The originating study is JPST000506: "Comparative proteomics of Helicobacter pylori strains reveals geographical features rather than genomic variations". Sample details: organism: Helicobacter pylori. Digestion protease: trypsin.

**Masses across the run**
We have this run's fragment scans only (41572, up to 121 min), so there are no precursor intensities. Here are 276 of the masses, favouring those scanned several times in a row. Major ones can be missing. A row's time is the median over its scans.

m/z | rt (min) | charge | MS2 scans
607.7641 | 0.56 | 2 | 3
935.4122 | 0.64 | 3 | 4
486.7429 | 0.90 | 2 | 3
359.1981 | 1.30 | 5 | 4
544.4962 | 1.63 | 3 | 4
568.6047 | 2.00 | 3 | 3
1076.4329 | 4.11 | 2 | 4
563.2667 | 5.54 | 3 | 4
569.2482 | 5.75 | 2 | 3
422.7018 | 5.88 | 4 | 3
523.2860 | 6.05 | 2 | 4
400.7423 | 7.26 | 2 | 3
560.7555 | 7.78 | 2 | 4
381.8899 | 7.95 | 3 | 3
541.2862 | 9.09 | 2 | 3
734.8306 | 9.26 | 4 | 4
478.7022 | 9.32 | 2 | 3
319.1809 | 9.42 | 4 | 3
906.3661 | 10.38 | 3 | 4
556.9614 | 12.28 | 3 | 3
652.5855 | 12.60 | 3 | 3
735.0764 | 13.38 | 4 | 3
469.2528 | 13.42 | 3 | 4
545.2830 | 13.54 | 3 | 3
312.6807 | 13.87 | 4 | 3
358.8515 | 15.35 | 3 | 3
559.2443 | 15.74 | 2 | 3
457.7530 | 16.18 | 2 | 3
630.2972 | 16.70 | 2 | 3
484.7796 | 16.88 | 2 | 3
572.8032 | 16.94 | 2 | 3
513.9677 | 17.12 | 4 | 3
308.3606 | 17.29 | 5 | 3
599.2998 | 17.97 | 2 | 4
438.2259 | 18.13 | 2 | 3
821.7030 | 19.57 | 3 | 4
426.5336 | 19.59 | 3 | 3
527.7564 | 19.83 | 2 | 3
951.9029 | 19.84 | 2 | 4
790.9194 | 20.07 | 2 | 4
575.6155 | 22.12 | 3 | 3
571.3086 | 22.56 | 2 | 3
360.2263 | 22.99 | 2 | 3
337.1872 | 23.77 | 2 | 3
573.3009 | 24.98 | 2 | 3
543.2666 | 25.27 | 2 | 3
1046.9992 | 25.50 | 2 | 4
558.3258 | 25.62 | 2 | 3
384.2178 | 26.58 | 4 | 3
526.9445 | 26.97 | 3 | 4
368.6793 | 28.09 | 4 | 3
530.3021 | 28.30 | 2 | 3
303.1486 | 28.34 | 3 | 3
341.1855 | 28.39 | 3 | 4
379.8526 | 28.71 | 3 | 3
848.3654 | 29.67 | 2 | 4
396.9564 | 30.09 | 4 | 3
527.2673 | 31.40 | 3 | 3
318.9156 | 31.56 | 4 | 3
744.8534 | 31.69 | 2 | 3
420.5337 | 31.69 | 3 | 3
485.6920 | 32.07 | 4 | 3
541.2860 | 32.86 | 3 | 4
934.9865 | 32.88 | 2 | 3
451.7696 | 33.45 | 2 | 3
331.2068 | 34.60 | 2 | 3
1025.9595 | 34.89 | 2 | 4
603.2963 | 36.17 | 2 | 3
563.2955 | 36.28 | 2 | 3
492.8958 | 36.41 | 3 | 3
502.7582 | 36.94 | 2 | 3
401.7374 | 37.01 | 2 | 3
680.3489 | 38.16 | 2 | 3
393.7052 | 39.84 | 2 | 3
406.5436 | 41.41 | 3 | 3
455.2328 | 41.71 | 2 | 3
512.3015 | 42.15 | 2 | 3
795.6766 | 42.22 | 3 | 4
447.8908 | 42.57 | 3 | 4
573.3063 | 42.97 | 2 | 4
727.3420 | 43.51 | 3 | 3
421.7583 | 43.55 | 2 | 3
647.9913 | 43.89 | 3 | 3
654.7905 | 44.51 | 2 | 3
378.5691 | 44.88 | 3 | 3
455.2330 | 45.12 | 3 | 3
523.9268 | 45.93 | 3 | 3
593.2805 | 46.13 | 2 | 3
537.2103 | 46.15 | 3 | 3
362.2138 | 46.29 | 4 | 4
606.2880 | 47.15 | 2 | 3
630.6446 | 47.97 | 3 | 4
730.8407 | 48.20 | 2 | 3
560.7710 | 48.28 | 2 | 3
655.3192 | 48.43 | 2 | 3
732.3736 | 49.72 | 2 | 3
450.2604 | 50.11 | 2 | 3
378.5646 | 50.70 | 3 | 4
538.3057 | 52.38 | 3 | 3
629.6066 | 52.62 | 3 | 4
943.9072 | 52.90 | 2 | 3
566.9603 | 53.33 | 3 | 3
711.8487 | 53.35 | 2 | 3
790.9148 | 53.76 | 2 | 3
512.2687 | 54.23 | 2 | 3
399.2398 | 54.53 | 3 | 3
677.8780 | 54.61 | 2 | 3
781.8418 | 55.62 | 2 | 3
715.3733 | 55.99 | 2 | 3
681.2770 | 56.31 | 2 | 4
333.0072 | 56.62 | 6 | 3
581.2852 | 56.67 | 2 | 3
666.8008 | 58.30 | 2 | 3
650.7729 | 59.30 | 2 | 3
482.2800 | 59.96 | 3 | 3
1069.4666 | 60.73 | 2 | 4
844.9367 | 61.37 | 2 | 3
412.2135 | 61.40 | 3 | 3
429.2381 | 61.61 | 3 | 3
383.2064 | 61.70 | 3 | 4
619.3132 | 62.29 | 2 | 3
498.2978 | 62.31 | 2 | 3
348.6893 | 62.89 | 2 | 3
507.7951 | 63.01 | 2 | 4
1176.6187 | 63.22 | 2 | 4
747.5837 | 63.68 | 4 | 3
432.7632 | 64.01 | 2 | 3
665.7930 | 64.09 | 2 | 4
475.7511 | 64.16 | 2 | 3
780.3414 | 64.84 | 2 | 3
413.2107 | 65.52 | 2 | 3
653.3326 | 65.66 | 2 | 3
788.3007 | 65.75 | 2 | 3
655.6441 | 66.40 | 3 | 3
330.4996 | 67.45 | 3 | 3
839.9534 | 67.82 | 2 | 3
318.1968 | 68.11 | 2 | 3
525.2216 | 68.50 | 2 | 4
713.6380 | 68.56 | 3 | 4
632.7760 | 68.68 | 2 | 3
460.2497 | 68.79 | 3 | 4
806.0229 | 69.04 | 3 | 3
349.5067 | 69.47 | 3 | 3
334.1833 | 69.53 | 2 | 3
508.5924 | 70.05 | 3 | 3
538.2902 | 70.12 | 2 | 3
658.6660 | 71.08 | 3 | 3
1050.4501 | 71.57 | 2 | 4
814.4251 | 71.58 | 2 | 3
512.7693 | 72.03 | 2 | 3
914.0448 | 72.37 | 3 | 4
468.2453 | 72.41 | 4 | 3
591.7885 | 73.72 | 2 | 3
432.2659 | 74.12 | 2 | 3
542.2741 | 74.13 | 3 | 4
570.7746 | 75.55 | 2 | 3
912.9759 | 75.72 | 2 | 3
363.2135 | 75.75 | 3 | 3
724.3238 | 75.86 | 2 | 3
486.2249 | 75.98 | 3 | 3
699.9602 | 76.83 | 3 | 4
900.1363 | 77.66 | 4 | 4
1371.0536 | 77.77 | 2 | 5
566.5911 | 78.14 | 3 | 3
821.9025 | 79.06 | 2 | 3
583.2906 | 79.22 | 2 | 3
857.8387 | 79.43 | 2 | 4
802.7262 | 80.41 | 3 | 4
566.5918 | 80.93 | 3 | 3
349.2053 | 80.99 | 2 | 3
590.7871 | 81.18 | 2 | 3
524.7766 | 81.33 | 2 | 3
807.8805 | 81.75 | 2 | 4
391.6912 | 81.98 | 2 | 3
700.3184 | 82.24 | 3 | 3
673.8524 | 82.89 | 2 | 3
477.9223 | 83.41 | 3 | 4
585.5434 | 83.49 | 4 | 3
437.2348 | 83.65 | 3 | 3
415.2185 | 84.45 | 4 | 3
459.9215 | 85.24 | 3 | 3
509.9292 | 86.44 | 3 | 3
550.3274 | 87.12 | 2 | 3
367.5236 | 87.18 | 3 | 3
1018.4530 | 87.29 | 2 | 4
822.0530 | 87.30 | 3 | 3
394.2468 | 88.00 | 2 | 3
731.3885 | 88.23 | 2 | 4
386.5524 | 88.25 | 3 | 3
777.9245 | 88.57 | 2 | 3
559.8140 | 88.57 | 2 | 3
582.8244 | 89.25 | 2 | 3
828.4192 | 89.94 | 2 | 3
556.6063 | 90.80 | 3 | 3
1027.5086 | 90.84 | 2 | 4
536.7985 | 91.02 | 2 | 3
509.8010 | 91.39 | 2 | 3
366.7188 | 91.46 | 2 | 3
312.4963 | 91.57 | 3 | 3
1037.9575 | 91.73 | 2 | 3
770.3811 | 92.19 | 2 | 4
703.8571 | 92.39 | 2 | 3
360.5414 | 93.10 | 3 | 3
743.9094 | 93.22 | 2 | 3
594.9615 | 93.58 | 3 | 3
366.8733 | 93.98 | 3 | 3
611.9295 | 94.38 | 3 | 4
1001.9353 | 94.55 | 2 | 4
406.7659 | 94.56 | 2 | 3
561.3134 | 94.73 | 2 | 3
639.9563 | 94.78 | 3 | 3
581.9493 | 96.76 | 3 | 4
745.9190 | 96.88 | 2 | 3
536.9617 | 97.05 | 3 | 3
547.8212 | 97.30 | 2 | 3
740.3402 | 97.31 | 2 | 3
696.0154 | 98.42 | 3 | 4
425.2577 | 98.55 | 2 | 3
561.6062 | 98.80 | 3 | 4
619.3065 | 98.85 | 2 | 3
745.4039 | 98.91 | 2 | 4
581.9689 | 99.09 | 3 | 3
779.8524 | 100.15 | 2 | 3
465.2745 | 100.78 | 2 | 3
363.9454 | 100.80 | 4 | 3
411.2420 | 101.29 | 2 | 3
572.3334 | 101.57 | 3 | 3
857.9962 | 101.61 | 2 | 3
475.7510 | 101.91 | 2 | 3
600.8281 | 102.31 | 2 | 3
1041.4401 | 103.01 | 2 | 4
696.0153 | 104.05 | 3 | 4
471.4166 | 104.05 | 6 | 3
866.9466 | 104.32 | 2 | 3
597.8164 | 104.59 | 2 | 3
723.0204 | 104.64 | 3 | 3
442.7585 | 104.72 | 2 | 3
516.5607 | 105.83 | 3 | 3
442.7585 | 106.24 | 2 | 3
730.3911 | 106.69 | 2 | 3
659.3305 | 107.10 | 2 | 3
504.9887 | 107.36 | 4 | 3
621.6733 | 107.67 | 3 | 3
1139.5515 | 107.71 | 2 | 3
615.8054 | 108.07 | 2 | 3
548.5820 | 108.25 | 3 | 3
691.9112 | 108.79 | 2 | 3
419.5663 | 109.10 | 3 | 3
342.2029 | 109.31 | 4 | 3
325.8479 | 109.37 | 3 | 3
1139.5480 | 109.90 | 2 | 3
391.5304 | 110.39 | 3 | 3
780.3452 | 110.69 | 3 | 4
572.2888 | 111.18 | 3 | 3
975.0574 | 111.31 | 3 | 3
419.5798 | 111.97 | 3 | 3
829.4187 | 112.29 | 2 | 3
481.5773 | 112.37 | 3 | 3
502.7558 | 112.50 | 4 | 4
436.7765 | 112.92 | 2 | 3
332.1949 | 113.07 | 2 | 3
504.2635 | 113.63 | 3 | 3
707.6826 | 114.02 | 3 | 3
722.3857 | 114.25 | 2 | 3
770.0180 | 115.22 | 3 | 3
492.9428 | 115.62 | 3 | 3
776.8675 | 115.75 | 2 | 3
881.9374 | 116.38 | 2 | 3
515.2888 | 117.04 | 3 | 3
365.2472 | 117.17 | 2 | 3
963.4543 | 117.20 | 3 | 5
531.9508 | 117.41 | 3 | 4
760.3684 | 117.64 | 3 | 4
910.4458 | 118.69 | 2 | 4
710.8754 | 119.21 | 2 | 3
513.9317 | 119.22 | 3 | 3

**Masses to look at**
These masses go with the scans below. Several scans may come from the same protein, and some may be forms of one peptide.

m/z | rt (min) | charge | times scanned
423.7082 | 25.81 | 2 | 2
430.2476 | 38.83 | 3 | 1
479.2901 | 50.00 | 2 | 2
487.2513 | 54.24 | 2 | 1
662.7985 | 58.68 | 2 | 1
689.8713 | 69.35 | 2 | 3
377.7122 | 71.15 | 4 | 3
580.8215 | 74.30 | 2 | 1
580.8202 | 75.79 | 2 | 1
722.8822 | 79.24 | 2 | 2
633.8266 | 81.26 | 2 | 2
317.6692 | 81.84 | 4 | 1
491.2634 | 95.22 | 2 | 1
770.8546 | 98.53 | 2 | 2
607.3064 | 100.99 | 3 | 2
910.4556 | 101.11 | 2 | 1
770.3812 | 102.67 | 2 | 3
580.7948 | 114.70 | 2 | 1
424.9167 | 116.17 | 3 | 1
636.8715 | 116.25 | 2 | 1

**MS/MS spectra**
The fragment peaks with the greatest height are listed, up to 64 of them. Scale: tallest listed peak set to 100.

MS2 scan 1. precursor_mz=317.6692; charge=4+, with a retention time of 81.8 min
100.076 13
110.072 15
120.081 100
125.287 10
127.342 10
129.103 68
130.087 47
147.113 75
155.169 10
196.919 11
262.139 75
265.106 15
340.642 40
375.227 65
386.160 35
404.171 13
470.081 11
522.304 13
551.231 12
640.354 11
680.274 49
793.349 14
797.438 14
Fragment ions:
147.113  y1
262.139  y2
375.227  y3
404.171  b3
551.231  b4
680.274  b5
340.642  b5 2+
793.349  b6
129.103  y1-H2O
130.087  y1-NH3
386.160  b3-H2O
110.072  imm. H
120.081  imm. F
Likeliest peptide: HEHFELVLDK with an M+1 precursor
Probability: 0.99
Protein: Biotin carboxyl carrier protein of acetyl-CoA carboxylase (accB, A0A4Y4XBF6)

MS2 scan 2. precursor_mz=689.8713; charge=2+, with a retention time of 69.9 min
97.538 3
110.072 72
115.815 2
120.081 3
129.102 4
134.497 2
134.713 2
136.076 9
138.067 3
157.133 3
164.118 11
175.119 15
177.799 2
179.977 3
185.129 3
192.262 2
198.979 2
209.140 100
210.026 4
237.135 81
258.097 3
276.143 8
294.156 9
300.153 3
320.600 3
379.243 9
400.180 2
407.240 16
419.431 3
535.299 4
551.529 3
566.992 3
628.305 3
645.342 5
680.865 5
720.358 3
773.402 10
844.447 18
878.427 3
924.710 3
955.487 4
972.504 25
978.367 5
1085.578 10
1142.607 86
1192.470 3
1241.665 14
Fragment ions:
175.119  y1
645.342  y5
773.402  y6
844.447  y7
972.504  y8
1085.578  y9
1142.607  y10
1241.665  y11
237.135  b2
294.156  b3
407.240  b4
535.299  b5
955.487  y8-NH3
276.143  b3-H2O
209.140  a2
379.243  a4
680.865  parent-H2O 2+
110.072  imm. H
Likeliest peptide: HVGIQAQANWVR
Probability: 0.99
Protein: TonB-dependent receptor family protein (F7218_02790, A0A7K1NZE2)

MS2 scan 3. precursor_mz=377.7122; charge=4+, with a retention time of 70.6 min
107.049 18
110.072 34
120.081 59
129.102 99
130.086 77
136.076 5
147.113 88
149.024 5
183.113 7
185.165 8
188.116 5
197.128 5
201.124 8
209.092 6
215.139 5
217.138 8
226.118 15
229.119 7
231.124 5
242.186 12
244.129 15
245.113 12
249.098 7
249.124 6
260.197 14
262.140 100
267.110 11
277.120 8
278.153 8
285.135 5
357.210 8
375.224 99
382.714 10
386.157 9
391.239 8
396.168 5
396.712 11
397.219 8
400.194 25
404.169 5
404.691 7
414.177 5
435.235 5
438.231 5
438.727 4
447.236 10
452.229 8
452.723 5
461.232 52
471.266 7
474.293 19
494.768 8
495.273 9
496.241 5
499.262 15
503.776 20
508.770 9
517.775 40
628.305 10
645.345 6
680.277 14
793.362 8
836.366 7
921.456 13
Fragment ions:
147.113  y1
262.140  y2
375.224  y3
188.116  y3 2+
474.293  y4
242.186  b2
645.345  b5
396.712  b6 2+
921.456  b7
461.232  b7 2+
517.775  b8 2+
129.102  y1-H2O
130.086  y1-NH3
244.129  y2-H2O
245.113  y2-NH3
357.210  y3-H2O
452.229  b7-H2O 2+
452.723  b7-NH3 2+
508.770  b8-H2O 2+
201.124  internal LD-CO
229.119  internal LD
249.098  internal HE-H2O
249.124  internal FE-CO
267.110  internal HE
277.120  internal FE
285.135  internal HF
386.157  internal HEH-H2O
396.168  internal EHF-H2O
404.169  internal HEH
414.177  internal EHF
110.072  imm. H
120.081  imm. F
Likeliest peptide: LKHEHFELVLDK
Probability: 0.99
Protein: Biotin carboxyl carrier protein of acetyl-CoA carboxylase (accB, A0A4Y4XBF6)

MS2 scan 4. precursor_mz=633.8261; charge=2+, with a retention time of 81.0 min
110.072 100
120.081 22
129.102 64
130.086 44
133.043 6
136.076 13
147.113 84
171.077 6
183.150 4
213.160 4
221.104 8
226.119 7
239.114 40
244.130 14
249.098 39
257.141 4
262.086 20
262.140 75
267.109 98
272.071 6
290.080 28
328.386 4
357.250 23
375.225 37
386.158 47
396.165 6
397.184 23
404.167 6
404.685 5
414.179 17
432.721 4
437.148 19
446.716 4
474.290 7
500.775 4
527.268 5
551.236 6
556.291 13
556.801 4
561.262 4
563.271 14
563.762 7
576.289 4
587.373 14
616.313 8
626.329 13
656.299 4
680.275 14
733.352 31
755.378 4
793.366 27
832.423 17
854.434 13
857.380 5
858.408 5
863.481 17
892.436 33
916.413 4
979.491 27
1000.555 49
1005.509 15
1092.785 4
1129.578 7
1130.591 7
Compared with scan 3, this peptide measures about 241.18 Da lighter. Shared peaks include that scan's y1, y2, y3 and y4. Moved by the same mass, divided by the ion's charge: scan 3's b5 to 404.167 (b3 here), b7 to 680.275 (b5 here), b8 2+ to 397.184 (b6 2+ here).
Fragment ions:
147.113  y1
262.140  y2
375.225  y3
474.290  y4
587.373  y5
863.481  y7
1000.555  y8
500.775  y8 2+
1129.578  y9
267.109  b2
404.167  b3
551.236  b4
680.275  b5
793.366  b6
397.184  b6 2+
892.436  b7
446.716  b7 2+
1005.509  b8
129.102  y1-H2O
130.086  y1-NH3
244.130  y2-H2O
556.291  y9-H2O 2+
249.098  b2-H2O
386.158  b3-H2O
239.114  a2
213.160  internal LV
396.165  internal EHF-H2O
414.179  internal EHF
110.072  imm. H
120.081  imm. F
1130.591  y9 iso1
Likeliest peptide: HEHFELVLDK
Probability: 0.99
Protein: Biotin carboxyl carrier protein of acetyl-CoA carboxylase (accB, A0A4Y4XBF6)
Likely co-fragmented peptide: C(cam)EFVSC(cam)EPLK (2+), giving b2 290.080, y3 357.250, b3 437.148, y6 733.352, y7 832.423, y8 979.491

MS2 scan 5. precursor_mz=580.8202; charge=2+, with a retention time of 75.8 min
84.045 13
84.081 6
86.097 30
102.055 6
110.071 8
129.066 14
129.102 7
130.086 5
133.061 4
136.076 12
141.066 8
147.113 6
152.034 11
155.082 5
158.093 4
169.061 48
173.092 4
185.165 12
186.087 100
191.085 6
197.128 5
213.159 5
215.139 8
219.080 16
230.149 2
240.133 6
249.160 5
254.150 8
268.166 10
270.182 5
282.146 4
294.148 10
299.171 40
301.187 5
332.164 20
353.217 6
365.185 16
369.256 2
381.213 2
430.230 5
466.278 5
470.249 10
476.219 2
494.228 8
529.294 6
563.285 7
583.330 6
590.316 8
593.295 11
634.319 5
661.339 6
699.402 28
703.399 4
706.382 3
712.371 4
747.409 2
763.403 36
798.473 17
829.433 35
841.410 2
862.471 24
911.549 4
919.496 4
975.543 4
Fragment ions:
147.113  y1
294.148  y2
365.185  y3
494.228  y4
593.295  y5
706.382  y6
763.403  y7
862.471  y8
186.087  b2
299.171  b3
129.102  y1-H2O
130.086  y1-NH3
230.149  y2-CH4SO
301.187  y3-CH4SO
430.230  y4-CH4SO
476.219  y4-H2O
529.294  y5-CH4SO
699.402  y7-CH4SO
798.473  y8-CH4SO
911.549  y9-CH4SO
169.061  b2-NH3
282.146  b3-NH3
381.213  b4-NH3
158.093  a2
185.165  internal IV-CO
191.085  internal AM(ox)-CO
213.159  internal IV
219.080  internal AM(ox)
270.182  internal IVG
84.045  imm. E-H2O
84.081  imm. K-NH3
86.097  imm. L/I
102.055  imm. E
Likeliest peptide: GQIVGIVEAM(ox)K
Probability: 0.99
Protein: Biotin carboxyl carrier protein of acetyl-CoA carboxylase (accB, A0A4Y4XBF6)

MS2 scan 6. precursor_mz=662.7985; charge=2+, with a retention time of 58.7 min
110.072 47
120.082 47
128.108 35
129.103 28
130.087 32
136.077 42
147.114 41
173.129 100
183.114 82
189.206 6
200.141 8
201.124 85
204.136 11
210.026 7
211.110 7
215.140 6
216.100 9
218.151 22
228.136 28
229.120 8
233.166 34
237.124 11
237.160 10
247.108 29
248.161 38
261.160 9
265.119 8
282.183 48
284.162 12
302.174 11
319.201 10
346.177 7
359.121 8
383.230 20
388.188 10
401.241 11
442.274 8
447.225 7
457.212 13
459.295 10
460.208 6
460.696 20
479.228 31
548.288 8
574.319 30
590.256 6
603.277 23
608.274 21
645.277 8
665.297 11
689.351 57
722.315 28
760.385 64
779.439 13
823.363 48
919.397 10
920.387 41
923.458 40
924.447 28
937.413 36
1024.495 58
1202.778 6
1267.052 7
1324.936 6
Fragment ions:
147.114  y1
248.161  y2
319.201  y3
479.228  y4
608.274  y5
722.315  y6
823.363  y7
937.413  y8
388.188  b3
603.277  b5
129.103  y1-H2O
130.087  y1-NH3
302.174  y3-NH3
590.256  y5-H2O
919.397  y8-H2O
920.387  y8-NH3
460.208  y8-H2O 2+
460.696  y8-NH3 2+
247.108  a2
136.077  imm. Y
Likeliest peptide: (pyro)-QYLNTNEC(cam)ATK
Probability: 0.99
Protein: TonB-dependent receptor family protein (F7218_02790, A0A7K1NZE2)
Likely co-fragmented peptide: VTVTYADDQLAK (2+), giving b2 201.124, y2 218.151, b4 401.241, y4 459.295, y5 574.319, y6 689.351, y7 760.385, y9 1024.495

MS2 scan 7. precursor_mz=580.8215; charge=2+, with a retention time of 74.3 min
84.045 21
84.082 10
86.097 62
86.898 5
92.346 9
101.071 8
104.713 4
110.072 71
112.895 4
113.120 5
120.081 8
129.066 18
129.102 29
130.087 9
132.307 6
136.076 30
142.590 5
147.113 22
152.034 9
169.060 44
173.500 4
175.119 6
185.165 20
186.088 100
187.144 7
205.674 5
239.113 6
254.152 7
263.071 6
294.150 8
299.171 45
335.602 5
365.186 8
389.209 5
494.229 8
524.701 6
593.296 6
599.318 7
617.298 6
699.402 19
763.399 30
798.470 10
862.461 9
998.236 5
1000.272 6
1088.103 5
Same precursor as scan 5. Shared peaks include that scan's b3, y1, y2, y3, y4, y5, y7 and y8.
Fragment ions:
147.113  y1
294.150  y2
365.186  y3
494.229  y4
593.296  y5
763.399  y7
862.461  y8
186.088  b2
299.171  b3
129.102  y1-H2O
130.087  y1-NH3
699.402  y7-CH4SO
798.470  y8-CH4SO
169.060  b2-NH3
84.045  imm. E-H2O
84.082  imm. K-NH3
86.097  imm. L/I
101.071  imm. Q
Likeliest peptide: GQIVGIVEAM(ox)K
Probability: 0.99
Protein: Biotin carboxyl carrier protein of acetyl-CoA carboxylase (accB, A0A4Y4XBF6)

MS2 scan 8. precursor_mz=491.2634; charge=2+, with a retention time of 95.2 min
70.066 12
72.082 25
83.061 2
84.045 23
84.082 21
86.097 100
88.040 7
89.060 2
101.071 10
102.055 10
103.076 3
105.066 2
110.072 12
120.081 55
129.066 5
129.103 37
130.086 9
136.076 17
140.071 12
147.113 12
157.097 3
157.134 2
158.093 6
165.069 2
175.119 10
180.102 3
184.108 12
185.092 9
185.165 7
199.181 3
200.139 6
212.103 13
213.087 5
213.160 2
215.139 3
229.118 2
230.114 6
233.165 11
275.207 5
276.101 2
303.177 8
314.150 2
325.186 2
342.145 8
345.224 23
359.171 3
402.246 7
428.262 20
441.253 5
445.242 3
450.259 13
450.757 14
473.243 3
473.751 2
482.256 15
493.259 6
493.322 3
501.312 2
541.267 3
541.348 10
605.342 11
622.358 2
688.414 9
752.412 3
Fragment ions:
175.119  y1
345.224  y3
605.342  y5
303.177  y5 2+
752.412  y6
230.114  b2
158.093  y1-NH3
428.262  y4-CH4SO
541.348  y5-CH4SO
688.414  y6-CH4SO
212.103  b2-H2O
213.087  b2-NH3
359.171  b3-H2O
473.243  b4-NH3
101.071  a1
482.256  parent-H2O 2+
84.045  imm. Q-NH3
86.097  imm. L/I
120.081  imm. F
Likeliest peptide: QTFIM(ox)GLR
Probability: 0.98
Protein: TonB-dependent receptor family protein (F7218_02790, A0A7K1NZE2)

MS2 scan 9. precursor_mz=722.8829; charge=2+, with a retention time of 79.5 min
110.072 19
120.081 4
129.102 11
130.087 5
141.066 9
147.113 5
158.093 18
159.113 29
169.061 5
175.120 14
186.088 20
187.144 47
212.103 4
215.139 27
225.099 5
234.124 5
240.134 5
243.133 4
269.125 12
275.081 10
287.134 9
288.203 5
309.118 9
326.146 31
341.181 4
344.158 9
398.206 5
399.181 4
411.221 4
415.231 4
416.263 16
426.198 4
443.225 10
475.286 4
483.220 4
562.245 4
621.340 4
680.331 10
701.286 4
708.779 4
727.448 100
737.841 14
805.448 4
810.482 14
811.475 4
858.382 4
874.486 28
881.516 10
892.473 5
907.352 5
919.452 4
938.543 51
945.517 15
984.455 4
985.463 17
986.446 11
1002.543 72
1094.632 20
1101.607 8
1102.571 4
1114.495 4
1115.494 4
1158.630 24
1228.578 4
Fragment ions:
175.120  y1
288.203  y2
416.263  y3
727.448  y6
874.486  y7
945.517  y8
1002.543  y9
1101.607  y10
1158.630  y11
186.088  b2
287.134  b3
344.158  b4
443.225  b5
810.482  y7-CH4SO
881.516  y8-CH4SO
938.543  y9-CH4SO
1094.632  y11-CH4SO
621.340  y12-H2O 2+
169.061  b2-NH3
269.125  b3-H2O
326.146  b4-H2O
426.198  b5-NH3
483.220  b6-NH3
701.286  b8-NH3
158.093  a2
415.231  a5
187.144  internal TI-CO
215.139  internal TI
Likeliest peptide: NATGVGAM(ox)PTIQIR
Probability: 0.99
Protein: TonB-dependent receptor family protein (F7218_02790, A0A7K1NZE2)

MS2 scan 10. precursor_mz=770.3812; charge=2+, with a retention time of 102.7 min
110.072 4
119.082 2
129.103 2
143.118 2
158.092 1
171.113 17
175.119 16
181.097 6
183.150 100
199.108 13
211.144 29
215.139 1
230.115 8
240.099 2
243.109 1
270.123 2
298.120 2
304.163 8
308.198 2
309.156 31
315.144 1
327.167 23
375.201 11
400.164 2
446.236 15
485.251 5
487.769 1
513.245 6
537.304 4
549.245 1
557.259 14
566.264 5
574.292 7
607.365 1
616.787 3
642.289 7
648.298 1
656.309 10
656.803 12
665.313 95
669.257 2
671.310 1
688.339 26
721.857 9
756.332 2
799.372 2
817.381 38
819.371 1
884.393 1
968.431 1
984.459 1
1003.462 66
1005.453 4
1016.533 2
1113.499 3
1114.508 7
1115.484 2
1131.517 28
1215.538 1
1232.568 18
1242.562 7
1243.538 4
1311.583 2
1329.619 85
Fragment ions:
175.119  y1
304.163  y2
375.201  y3
446.236  y4
574.292  y5
688.339  y6
817.381  y7
1003.462  y8
1131.517  y9
566.264  y9 2+
1232.568  y10
616.787  y10 2+
1329.619  y11
665.313  y11 2+
721.857  y12 2+
211.144  b2
308.198  b3
537.304  b5
158.092  y1-NH3
671.310  y6-NH3
799.372  y7-H2O
1113.499  y9-H2O
1215.538  y10-NH3
656.309  y11-H2O 2+
656.803  y11-NH3 2+
183.150  a2
171.113  internal PT-CO
181.097  internal PT-H2O
199.108  internal PT
230.115  internal TQ
243.109  internal NQ
309.156  internal PTQ-H2O
315.144  internal QW
327.167  internal PTQ
513.245  internal PTQW
642.289  internal PTQWE
756.332  internal PTQWEN
Likeliest peptide: PIPTQWENQAAER
Probability: 0.99
Protein: TonB-dependent receptor family protein (F7218_02790, A0A7K1NZE2)

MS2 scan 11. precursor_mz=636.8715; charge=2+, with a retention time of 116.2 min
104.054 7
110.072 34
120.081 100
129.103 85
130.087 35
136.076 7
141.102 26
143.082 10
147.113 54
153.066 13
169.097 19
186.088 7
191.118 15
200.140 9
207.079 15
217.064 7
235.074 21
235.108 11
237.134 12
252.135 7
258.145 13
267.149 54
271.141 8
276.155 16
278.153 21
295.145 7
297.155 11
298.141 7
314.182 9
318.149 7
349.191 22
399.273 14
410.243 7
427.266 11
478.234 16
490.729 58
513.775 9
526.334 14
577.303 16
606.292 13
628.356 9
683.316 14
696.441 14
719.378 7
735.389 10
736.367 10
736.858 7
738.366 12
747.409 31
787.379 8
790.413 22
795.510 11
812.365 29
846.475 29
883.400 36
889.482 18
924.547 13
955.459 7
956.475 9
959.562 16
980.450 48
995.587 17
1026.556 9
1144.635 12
Fragment ions:
147.113  y1
278.153  y2
349.191  y3
478.234  y4
577.303  y5
747.409  y7
846.475  y8
959.562  y9
1144.635  y11
314.182  b3
427.266  b4
526.334  b5
696.441  b7
795.510  b8
924.547  b9
995.587  b10
129.103  y1-H2O
130.087  y1-NH3
169.097  b2-NH3
297.155  b3-NH3
410.243  b4-NH3
399.273  a4
628.356  parent-NH3 2+
104.054  imm. M
Likeliest peptide: KGQIVGIVEAMK
Probability: 0.99
Protein: Biotin carboxyl carrier protein of acetyl-CoA carboxylase (accB, A0A4Y4XBF6)
Likely co-fragmented peptide: M(ox)STTAC(cam)DVHVAIC(cam)GIEK (3+), giving b2 235.074, y2 276.155, y5 606.292, y6 719.378, y7 790.413, y8 889.482

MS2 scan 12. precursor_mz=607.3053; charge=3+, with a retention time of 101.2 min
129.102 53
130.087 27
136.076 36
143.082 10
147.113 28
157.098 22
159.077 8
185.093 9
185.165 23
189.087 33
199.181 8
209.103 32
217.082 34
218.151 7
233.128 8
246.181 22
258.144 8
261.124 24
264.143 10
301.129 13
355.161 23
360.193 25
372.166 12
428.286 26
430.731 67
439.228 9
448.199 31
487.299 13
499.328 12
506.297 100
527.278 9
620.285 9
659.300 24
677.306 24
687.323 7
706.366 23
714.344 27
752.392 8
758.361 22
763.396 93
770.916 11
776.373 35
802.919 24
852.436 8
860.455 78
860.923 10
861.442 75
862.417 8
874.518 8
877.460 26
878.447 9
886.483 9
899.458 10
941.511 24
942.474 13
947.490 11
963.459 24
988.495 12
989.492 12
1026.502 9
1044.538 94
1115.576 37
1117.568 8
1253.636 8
Fragment ions:
147.113  y1
246.181  y2
506.297  y4
763.396  y7
860.455  y8
430.731  y8 2+
947.490  y9
1044.538  y10
1115.576  y11
860.923  y16 2+
157.098  b2
258.144  b3
776.373  b7
130.087  y1-NH3
687.323  b6-H2O
758.361  b7-H2O
129.102  a2
159.077  internal GT
185.093  internal PS
209.103  internal HA
233.128  internal PY-CO
261.124  internal PY
301.129  internal YH
355.161  internal PGAE
360.193  internal PYV
372.166  internal YHA
448.199  internal FYH
136.076  imm. Y
Likeliest peptide: VGTFYHAPSPGAEPYVK
Probability: 0.99
Protein: Biotin carboxyl carrier protein of acetyl-CoA carboxylase (accB, A0A4Y4XBF6)

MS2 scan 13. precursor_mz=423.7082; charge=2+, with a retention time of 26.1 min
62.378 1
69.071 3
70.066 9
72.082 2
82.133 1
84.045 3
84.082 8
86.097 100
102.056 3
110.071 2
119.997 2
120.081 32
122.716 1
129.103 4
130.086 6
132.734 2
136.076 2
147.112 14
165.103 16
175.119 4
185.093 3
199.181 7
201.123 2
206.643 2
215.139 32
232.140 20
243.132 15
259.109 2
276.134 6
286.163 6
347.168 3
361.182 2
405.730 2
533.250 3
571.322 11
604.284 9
Fragment ions:
175.119  y1
232.140  y2
347.168  y3
533.250  y4
604.284  y5
243.132  b2
215.139  a2
84.045  imm. E-H2O
86.097  imm. L/I
102.056  imm. E
Likeliest peptide: IEAWDGR
Probability: 0.99
Protein: TonB-dependent receptor family protein (F7218_02790, A0A7K1NZE2)

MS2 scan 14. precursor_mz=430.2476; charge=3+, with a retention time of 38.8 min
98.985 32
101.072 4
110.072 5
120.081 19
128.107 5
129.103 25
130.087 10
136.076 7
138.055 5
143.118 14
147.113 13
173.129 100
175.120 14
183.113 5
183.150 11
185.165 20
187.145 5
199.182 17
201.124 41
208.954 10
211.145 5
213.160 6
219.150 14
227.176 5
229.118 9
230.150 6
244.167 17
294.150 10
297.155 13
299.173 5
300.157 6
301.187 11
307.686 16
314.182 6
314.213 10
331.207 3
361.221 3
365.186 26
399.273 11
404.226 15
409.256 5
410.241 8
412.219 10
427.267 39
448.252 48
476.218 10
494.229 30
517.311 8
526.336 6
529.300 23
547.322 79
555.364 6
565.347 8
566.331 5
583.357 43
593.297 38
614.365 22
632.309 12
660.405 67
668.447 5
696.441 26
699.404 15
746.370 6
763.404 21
Against scan 11, this peptide measures about 15.99 Da heavier. The peaks in common include that scan's b3, b4, b5, b7 and y1. Shifted by that mass: scan 11's y2 to 294.150, y3 to 365.186, y4 to 494.229, y5 to 593.297, y7 to 763.404.
Fragment ions:
147.113  y1
294.150  y2
365.186  y3
494.229  y4
593.297  y5
297.155  y5 2+
763.404  y7
314.182  b3
427.267  b4
526.336  b5
583.357  b6
696.441  b7
129.103  y1-H2O
130.087  y1-NH3
230.150  y2-CH4SO
301.187  y3-CH4SO
476.218  y4-H2O
529.300  y5-CH4SO
699.404  y7-CH4SO
746.370  y7-NH3
409.256  b4-H2O
410.241  b4-NH3
565.347  b6-H2O
566.331  b6-NH3
399.273  a4
555.364  a6
668.447  a7
299.173  internal GQI
300.157  internal VEA
101.072  imm. Q
Likeliest peptide: KGQIVGIVEAM(ox)K
Probability: 0.99
Protein: Biotin carboxyl carrier protein of acetyl-CoA carboxylase (accB, A0A4Y4XBF6)

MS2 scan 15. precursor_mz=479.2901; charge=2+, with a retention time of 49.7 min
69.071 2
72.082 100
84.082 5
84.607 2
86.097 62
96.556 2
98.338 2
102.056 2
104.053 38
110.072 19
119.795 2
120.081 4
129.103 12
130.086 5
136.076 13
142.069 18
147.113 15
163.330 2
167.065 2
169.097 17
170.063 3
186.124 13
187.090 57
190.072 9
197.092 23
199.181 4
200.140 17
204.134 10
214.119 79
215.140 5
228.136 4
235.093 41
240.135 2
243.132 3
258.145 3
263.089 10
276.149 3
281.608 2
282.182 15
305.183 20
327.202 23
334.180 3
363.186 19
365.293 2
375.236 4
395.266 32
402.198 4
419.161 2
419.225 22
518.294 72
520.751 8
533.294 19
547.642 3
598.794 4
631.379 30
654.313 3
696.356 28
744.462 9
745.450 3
Fragment ions:
147.113  y1
204.134  y2
305.183  y3
419.225  y4
518.294  y5
631.379  y6
744.462  y7
214.119  b2
327.202  b3
129.103  y1-H2O
130.086  y1-NH3
402.198  y4-NH3
197.092  b2-NH3
186.124  a2
200.140  internal NL-CO
228.136  internal NL
72.082  imm. V
84.082  imm. K-NH3
86.097  imm. L/I
Likeliest peptide: VNLIVNTGK
Probability: 0.99
Protein: TonB-dependent receptor family protein (F7218_02790, A0A7K1NZE2)

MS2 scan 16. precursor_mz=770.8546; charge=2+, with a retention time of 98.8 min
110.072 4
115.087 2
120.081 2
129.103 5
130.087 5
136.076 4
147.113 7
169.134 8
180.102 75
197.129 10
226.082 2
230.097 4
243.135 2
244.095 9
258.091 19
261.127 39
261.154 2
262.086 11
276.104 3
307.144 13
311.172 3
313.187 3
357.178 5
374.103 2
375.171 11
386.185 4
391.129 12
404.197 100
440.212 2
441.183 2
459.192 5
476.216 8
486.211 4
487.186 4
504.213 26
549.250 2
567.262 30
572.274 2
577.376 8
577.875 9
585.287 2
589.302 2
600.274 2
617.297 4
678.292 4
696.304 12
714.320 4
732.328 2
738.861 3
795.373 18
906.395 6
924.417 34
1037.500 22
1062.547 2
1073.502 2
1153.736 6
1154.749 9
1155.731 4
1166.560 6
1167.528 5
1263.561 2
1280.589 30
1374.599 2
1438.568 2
Fragment ions:
147.113  y1
307.144  y2
404.197  y3
567.262  y4
696.304  y5
795.373  y6
924.417  y7
1037.500  y8
1280.589  y10
714.320  y11 2+
261.127  b2
375.171  b3
504.213  b4
617.297  b5
129.103  y1-H2O
130.087  y1-NH3
386.185  y3-H2O
549.250  y4-H2O
678.292  y5-H2O
1263.561  y10-NH3
197.129  b2-CH4SO
311.172  b3-CH4SO
440.212  b4-CH4SO
487.186  b4-NH3
600.274  b5-NH3
476.216  a4
589.302  a5
738.861  parent-CH4SO 2+
226.082  internal NE-H2O
230.097  internal PC(cam)-CO
243.135  internal EI
244.095  internal NE
258.091  internal PC(cam)
262.086  internal M(ox)N
357.178  internal NEI
391.129  internal M(ox)NE
136.076  imm. Y
Likeliest peptide: IM(ox)NEIEVEYPC(cam)K
Probability: 0.99
Protein: Biotin carboxyl carrier protein of acetyl-CoA carboxylase (accB, A0A4Y4XBF6)

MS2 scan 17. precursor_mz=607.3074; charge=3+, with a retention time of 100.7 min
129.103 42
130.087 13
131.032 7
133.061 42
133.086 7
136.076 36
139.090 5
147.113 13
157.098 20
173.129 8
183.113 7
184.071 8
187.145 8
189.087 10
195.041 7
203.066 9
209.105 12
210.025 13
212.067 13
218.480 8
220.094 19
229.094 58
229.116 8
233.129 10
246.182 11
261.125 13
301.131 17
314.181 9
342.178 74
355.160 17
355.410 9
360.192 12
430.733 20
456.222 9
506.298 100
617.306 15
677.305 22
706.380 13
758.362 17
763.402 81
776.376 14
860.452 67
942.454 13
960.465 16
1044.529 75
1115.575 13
The same precursor as scan 12. The peaks in common include that scan's y1, y2, y4, y7, y8, y8 2+, y10 and y11.
Fragment ions:
147.113  y1
246.182  y2
506.298  y4
706.380  y6
763.402  y7
860.452  y8
430.733  y8 2+
1044.529  y10
1115.575  y11
157.098  b2
776.376  b7
960.465  b9
130.087  y1-NH3
758.362  b7-H2O
942.454  b9-H2O
129.103  a2
209.105  internal HA
233.129  internal PY-CO
261.125  internal PY
301.131  internal YH
355.160  internal PGAE
360.192  internal PYV
136.076  imm. Y
Likeliest peptide: VGTFYHAPSPGAEPYVK
Probability: 0.99
Protein: Biotin carboxyl carrier protein of acetyl-CoA carboxylase (accB, A0A4Y4XBF6)

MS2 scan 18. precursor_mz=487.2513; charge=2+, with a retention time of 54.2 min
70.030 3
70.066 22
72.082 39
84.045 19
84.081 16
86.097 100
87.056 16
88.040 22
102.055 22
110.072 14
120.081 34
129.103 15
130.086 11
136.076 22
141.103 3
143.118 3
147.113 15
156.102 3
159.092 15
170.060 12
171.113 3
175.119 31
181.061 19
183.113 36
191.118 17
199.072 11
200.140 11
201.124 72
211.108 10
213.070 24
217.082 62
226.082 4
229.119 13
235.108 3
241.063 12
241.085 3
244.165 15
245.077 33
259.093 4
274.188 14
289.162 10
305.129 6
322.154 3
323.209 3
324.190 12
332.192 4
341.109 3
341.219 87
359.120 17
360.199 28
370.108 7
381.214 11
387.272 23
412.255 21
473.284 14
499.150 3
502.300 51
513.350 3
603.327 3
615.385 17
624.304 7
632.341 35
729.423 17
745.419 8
Fragment ions:
175.119  y1
274.188  y2
387.272  y3
502.300  y4
615.385  y5
729.423  y6
245.077  b2
359.120  b3
341.109  b3-H2O
88.040  a1
217.082  a2
72.082  imm. V
84.045  imm. E-H2O
86.097  imm. L/I
87.056  imm. N
102.055  imm. E
Likeliest peptide: DENIDIVR
Probability: 0.99
Protein: Outer-membrane lipoprotein carrier protein (lolA, O25474)

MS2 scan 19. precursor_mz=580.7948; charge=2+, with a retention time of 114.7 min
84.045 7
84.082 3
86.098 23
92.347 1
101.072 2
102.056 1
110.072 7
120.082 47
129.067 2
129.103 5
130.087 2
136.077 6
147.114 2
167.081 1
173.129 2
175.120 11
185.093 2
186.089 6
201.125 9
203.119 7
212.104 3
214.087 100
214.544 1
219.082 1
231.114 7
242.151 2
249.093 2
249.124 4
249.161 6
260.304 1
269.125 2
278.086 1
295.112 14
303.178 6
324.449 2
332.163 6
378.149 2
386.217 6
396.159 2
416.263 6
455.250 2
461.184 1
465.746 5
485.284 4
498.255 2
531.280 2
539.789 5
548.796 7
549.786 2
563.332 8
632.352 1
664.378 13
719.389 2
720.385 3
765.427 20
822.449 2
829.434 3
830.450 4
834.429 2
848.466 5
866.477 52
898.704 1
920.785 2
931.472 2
Fragment ions:
175.120  y1
303.178  y2
416.263  y3
563.332  y4
664.378  y5
765.427  y6
866.477  y7
295.112  b2
396.159  b3
848.466  y7-H2O
498.255  y8-H2O 2+
231.114  b2-CH4SO
332.163  b3-CH4SO
378.149  b3-H2O
548.796  parent-CH4SO 2+
242.151  internal LQ
249.093  internal M(ox)T
249.124  internal TF
84.045  imm. Q-NH3
86.098  imm. L/I
101.072  imm. Q
120.082  imm. F
Likeliest peptide: FM(ox)TTTFLQR
Probability: 0.99
Protein: TonB-dependent receptor family protein (F7218_02790, A0A7K1NZE2)
Likely co-fragmented peptide: DLPNSFVPNR (2+), giving y3 386.217, y4 485.284, y5 632.352, y6 719.389

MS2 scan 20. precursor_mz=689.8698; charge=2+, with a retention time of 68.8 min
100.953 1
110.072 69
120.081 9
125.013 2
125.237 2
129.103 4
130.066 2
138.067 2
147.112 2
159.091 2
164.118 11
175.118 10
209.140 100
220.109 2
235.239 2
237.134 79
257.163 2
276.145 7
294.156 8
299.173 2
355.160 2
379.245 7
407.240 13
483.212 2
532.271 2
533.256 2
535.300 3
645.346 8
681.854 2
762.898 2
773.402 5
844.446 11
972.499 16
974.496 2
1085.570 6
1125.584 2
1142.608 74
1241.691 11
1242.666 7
The same precursor as scan 2. Shared peaks include scan 2's y1, y5, y6, y7, y8, y9, y10 and y11.
Fragment ions:
175.118  y1
645.346  y5
773.402  y6
844.446  y7
972.499  y8
1085.570  y9
1142.608  y10
1241.691  y11
237.134  b2
294.156  b3
407.240  b4
535.300  b5
257.163  y2-NH3
1125.584  y10-NH3
276.145  b3-H2O
209.140  a2
379.245  a4
299.173  internal GIQ
110.072  imm. H
159.091  imm. W
Likeliest peptide: HVGIQAQANWVR
Probability: 0.99
Protein: TonB-dependent receptor family protein (F7218_02790, A0A7K1NZE2)

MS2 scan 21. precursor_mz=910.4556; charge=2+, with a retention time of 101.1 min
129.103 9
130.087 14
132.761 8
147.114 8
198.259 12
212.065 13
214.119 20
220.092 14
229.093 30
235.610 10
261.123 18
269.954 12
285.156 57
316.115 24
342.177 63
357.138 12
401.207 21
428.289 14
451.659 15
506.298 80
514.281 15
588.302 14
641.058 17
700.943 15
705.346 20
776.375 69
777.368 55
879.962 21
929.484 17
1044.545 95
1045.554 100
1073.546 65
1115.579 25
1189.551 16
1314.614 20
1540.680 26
The same neutral mass as scan 12, at another charge and at about the same time. The peaks in common include scan 12's b7, y1, y4, y10 and y11.
Fragment ions:
147.114  y1
506.298  y4
1044.545  y10
1115.579  y11
705.346  b6
776.375  b7
1314.614  b13
130.087  y1-NH3
929.484  y9-H2O
129.103  a2
1045.554  y10 iso1
Likeliest peptide: VGTFYHAPSPGAEPYVK
Probability: 0.90
Protein: Biotin carboxyl carrier protein of acetyl-CoA carboxylase (accB, A0A4Y4XBF6)

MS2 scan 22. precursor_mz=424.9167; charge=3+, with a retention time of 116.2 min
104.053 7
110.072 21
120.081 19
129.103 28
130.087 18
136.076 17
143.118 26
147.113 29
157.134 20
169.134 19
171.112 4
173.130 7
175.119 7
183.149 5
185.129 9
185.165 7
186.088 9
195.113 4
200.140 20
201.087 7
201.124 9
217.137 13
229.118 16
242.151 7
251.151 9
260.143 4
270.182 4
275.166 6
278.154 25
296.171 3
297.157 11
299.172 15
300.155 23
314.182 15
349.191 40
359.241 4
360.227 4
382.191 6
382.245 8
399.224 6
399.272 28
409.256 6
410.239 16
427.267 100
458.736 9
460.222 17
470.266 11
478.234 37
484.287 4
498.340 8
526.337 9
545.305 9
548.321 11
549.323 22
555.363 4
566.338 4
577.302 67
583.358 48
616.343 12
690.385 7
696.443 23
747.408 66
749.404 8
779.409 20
The same neutral mass as scan 11, in a different charge state and at about the same time. The peaks in common include scan 11's b5, b7, y1, y2, y3, y4, y5 and y7.
Fragment ions:
147.113  y1
278.154  y2
349.191  y3
478.234  y4
577.302  y5
690.385  y6
747.408  y7
314.182  b3
427.267  b4
526.337  b5
583.358  b6
696.443  b7
129.103  y1-H2O
130.087  y1-NH3
260.143  y2-H2O
460.222  y4-H2O
296.171  b3-H2O
297.157  b3-NH3
409.256  b4-H2O
410.239  b4-NH3
399.272  a4
498.340  a5
555.363  a6
143.118  internal GI-CO
171.112  internal GI
186.088  internal GQ
201.087  internal EA
201.124  internal VE-CO
229.118  internal VE
242.151  internal QI
270.182  internal IVG
299.172  internal GQI
300.155  internal VEA
399.224  internal GIVE
104.053  imm. M
Likeliest peptide: KGQIVGIVEAMK
Probability: 0.99
Protein: Biotin carboxyl carrier protein of acetyl-CoA carboxylase (accB, A0A4Y4XBF6)

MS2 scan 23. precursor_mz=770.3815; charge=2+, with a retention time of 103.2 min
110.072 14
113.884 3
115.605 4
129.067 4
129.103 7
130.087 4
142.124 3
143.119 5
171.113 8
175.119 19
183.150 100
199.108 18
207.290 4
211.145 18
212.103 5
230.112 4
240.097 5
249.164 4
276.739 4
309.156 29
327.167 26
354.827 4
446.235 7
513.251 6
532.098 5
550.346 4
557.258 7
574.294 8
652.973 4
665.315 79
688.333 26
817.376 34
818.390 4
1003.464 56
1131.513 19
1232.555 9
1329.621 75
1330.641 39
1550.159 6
Same precursor as scan 10. Recurring here: that scan's y5, y6, y7, y8, y9, y10, y11 and y11 2+.
Fragment ions:
175.119  y1
446.235  y4
574.294  y5
688.333  y6
817.376  y7
1003.464  y8
1131.513  y9
1232.555  y10
1329.621  y11
665.315  y11 2+
211.145  b2
557.258  y5-NH3
183.150  a2
171.113  internal PT-CO
199.108  internal PT
212.103  internal TQ-H2O
230.112  internal TQ
309.156  internal PTQ-H2O
327.167  internal PTQ
Likeliest peptide: PIPTQWENQAAER
Probability: 0.99
Protein: TonB-dependent receptor family protein (F7218_02790, A0A7K1NZE2)

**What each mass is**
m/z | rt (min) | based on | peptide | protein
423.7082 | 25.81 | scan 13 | IEAWDGR | TonB-dependent receptor family protein (A0A7K1NZE2)
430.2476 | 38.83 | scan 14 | KGQIVGIVEAM(ox)K | accB
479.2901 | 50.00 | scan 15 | VNLIVNTGK | TonB-dependent receptor family protein (A0A7K1NZE2)
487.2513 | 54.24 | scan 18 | DENIDIVR | lolA
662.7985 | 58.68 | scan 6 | (pyro)-QYLNTNEC(cam)ATK | TonB-dependent receptor family protein (A0A7K1NZE2)
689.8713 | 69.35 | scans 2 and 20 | HVGIQAQANWVR | TonB-dependent receptor family protein (A0A7K1NZE2)
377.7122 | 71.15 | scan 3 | LKHEHFELVLDK | accB
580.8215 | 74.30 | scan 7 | GQIVGIVEAM(ox)K | accB
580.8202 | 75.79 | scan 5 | GQIVGIVEAM(ox)K | accB
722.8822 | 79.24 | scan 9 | NATGVGAM(ox)PTIQIR | TonB-dependent receptor family protein (A0A7K1NZE2)
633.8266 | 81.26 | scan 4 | HEHFELVLDK | accB
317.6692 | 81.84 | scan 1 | HEHFELVLDK with an M+1 precursor | accB
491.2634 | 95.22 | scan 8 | QTFIM(ox)GLR | TonB-dependent receptor family protein (A0A7K1NZE2)
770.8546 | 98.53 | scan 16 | IM(ox)NEIEVEYPC(cam)K | accB
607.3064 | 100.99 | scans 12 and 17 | VGTFYHAPSPGAEPYVK | accB
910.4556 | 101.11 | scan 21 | VGTFYHAPSPGAEPYVK | accB
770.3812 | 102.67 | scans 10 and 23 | PIPTQWENQAAER | TonB-dependent receptor family protein (A0A7K1NZE2)
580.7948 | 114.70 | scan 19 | FM(ox)TTTFLQR | TonB-dependent receptor family protein (A0A7K1NZE2)
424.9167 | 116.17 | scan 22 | KGQIVGIVEAMK | accB
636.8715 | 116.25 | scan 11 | KGQIVGIVEAMK | accB

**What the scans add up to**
- Scans 1, 3, 4, 5, 7, 11, 12, 14, 16, 17, 21 and 22: 6 peptides of Biotin carboxyl carrier protein of acetyl-CoA carboxylase (accB, A0A4Y4XBF6). These scans cover residues 23-34, 91-107 and 114-137 of its 161 residues.
- Scans 2, 6, 8, 9, 10, 13, 15, 19, 20 and 23: 8 peptides of TonB-dependent receptor family protein (F7218_02790, A0A7K1NZE2). These scans cover residues 101-114, 185-197, 244-255, 419-427, 430-457 and 504-510 of its 841 residues.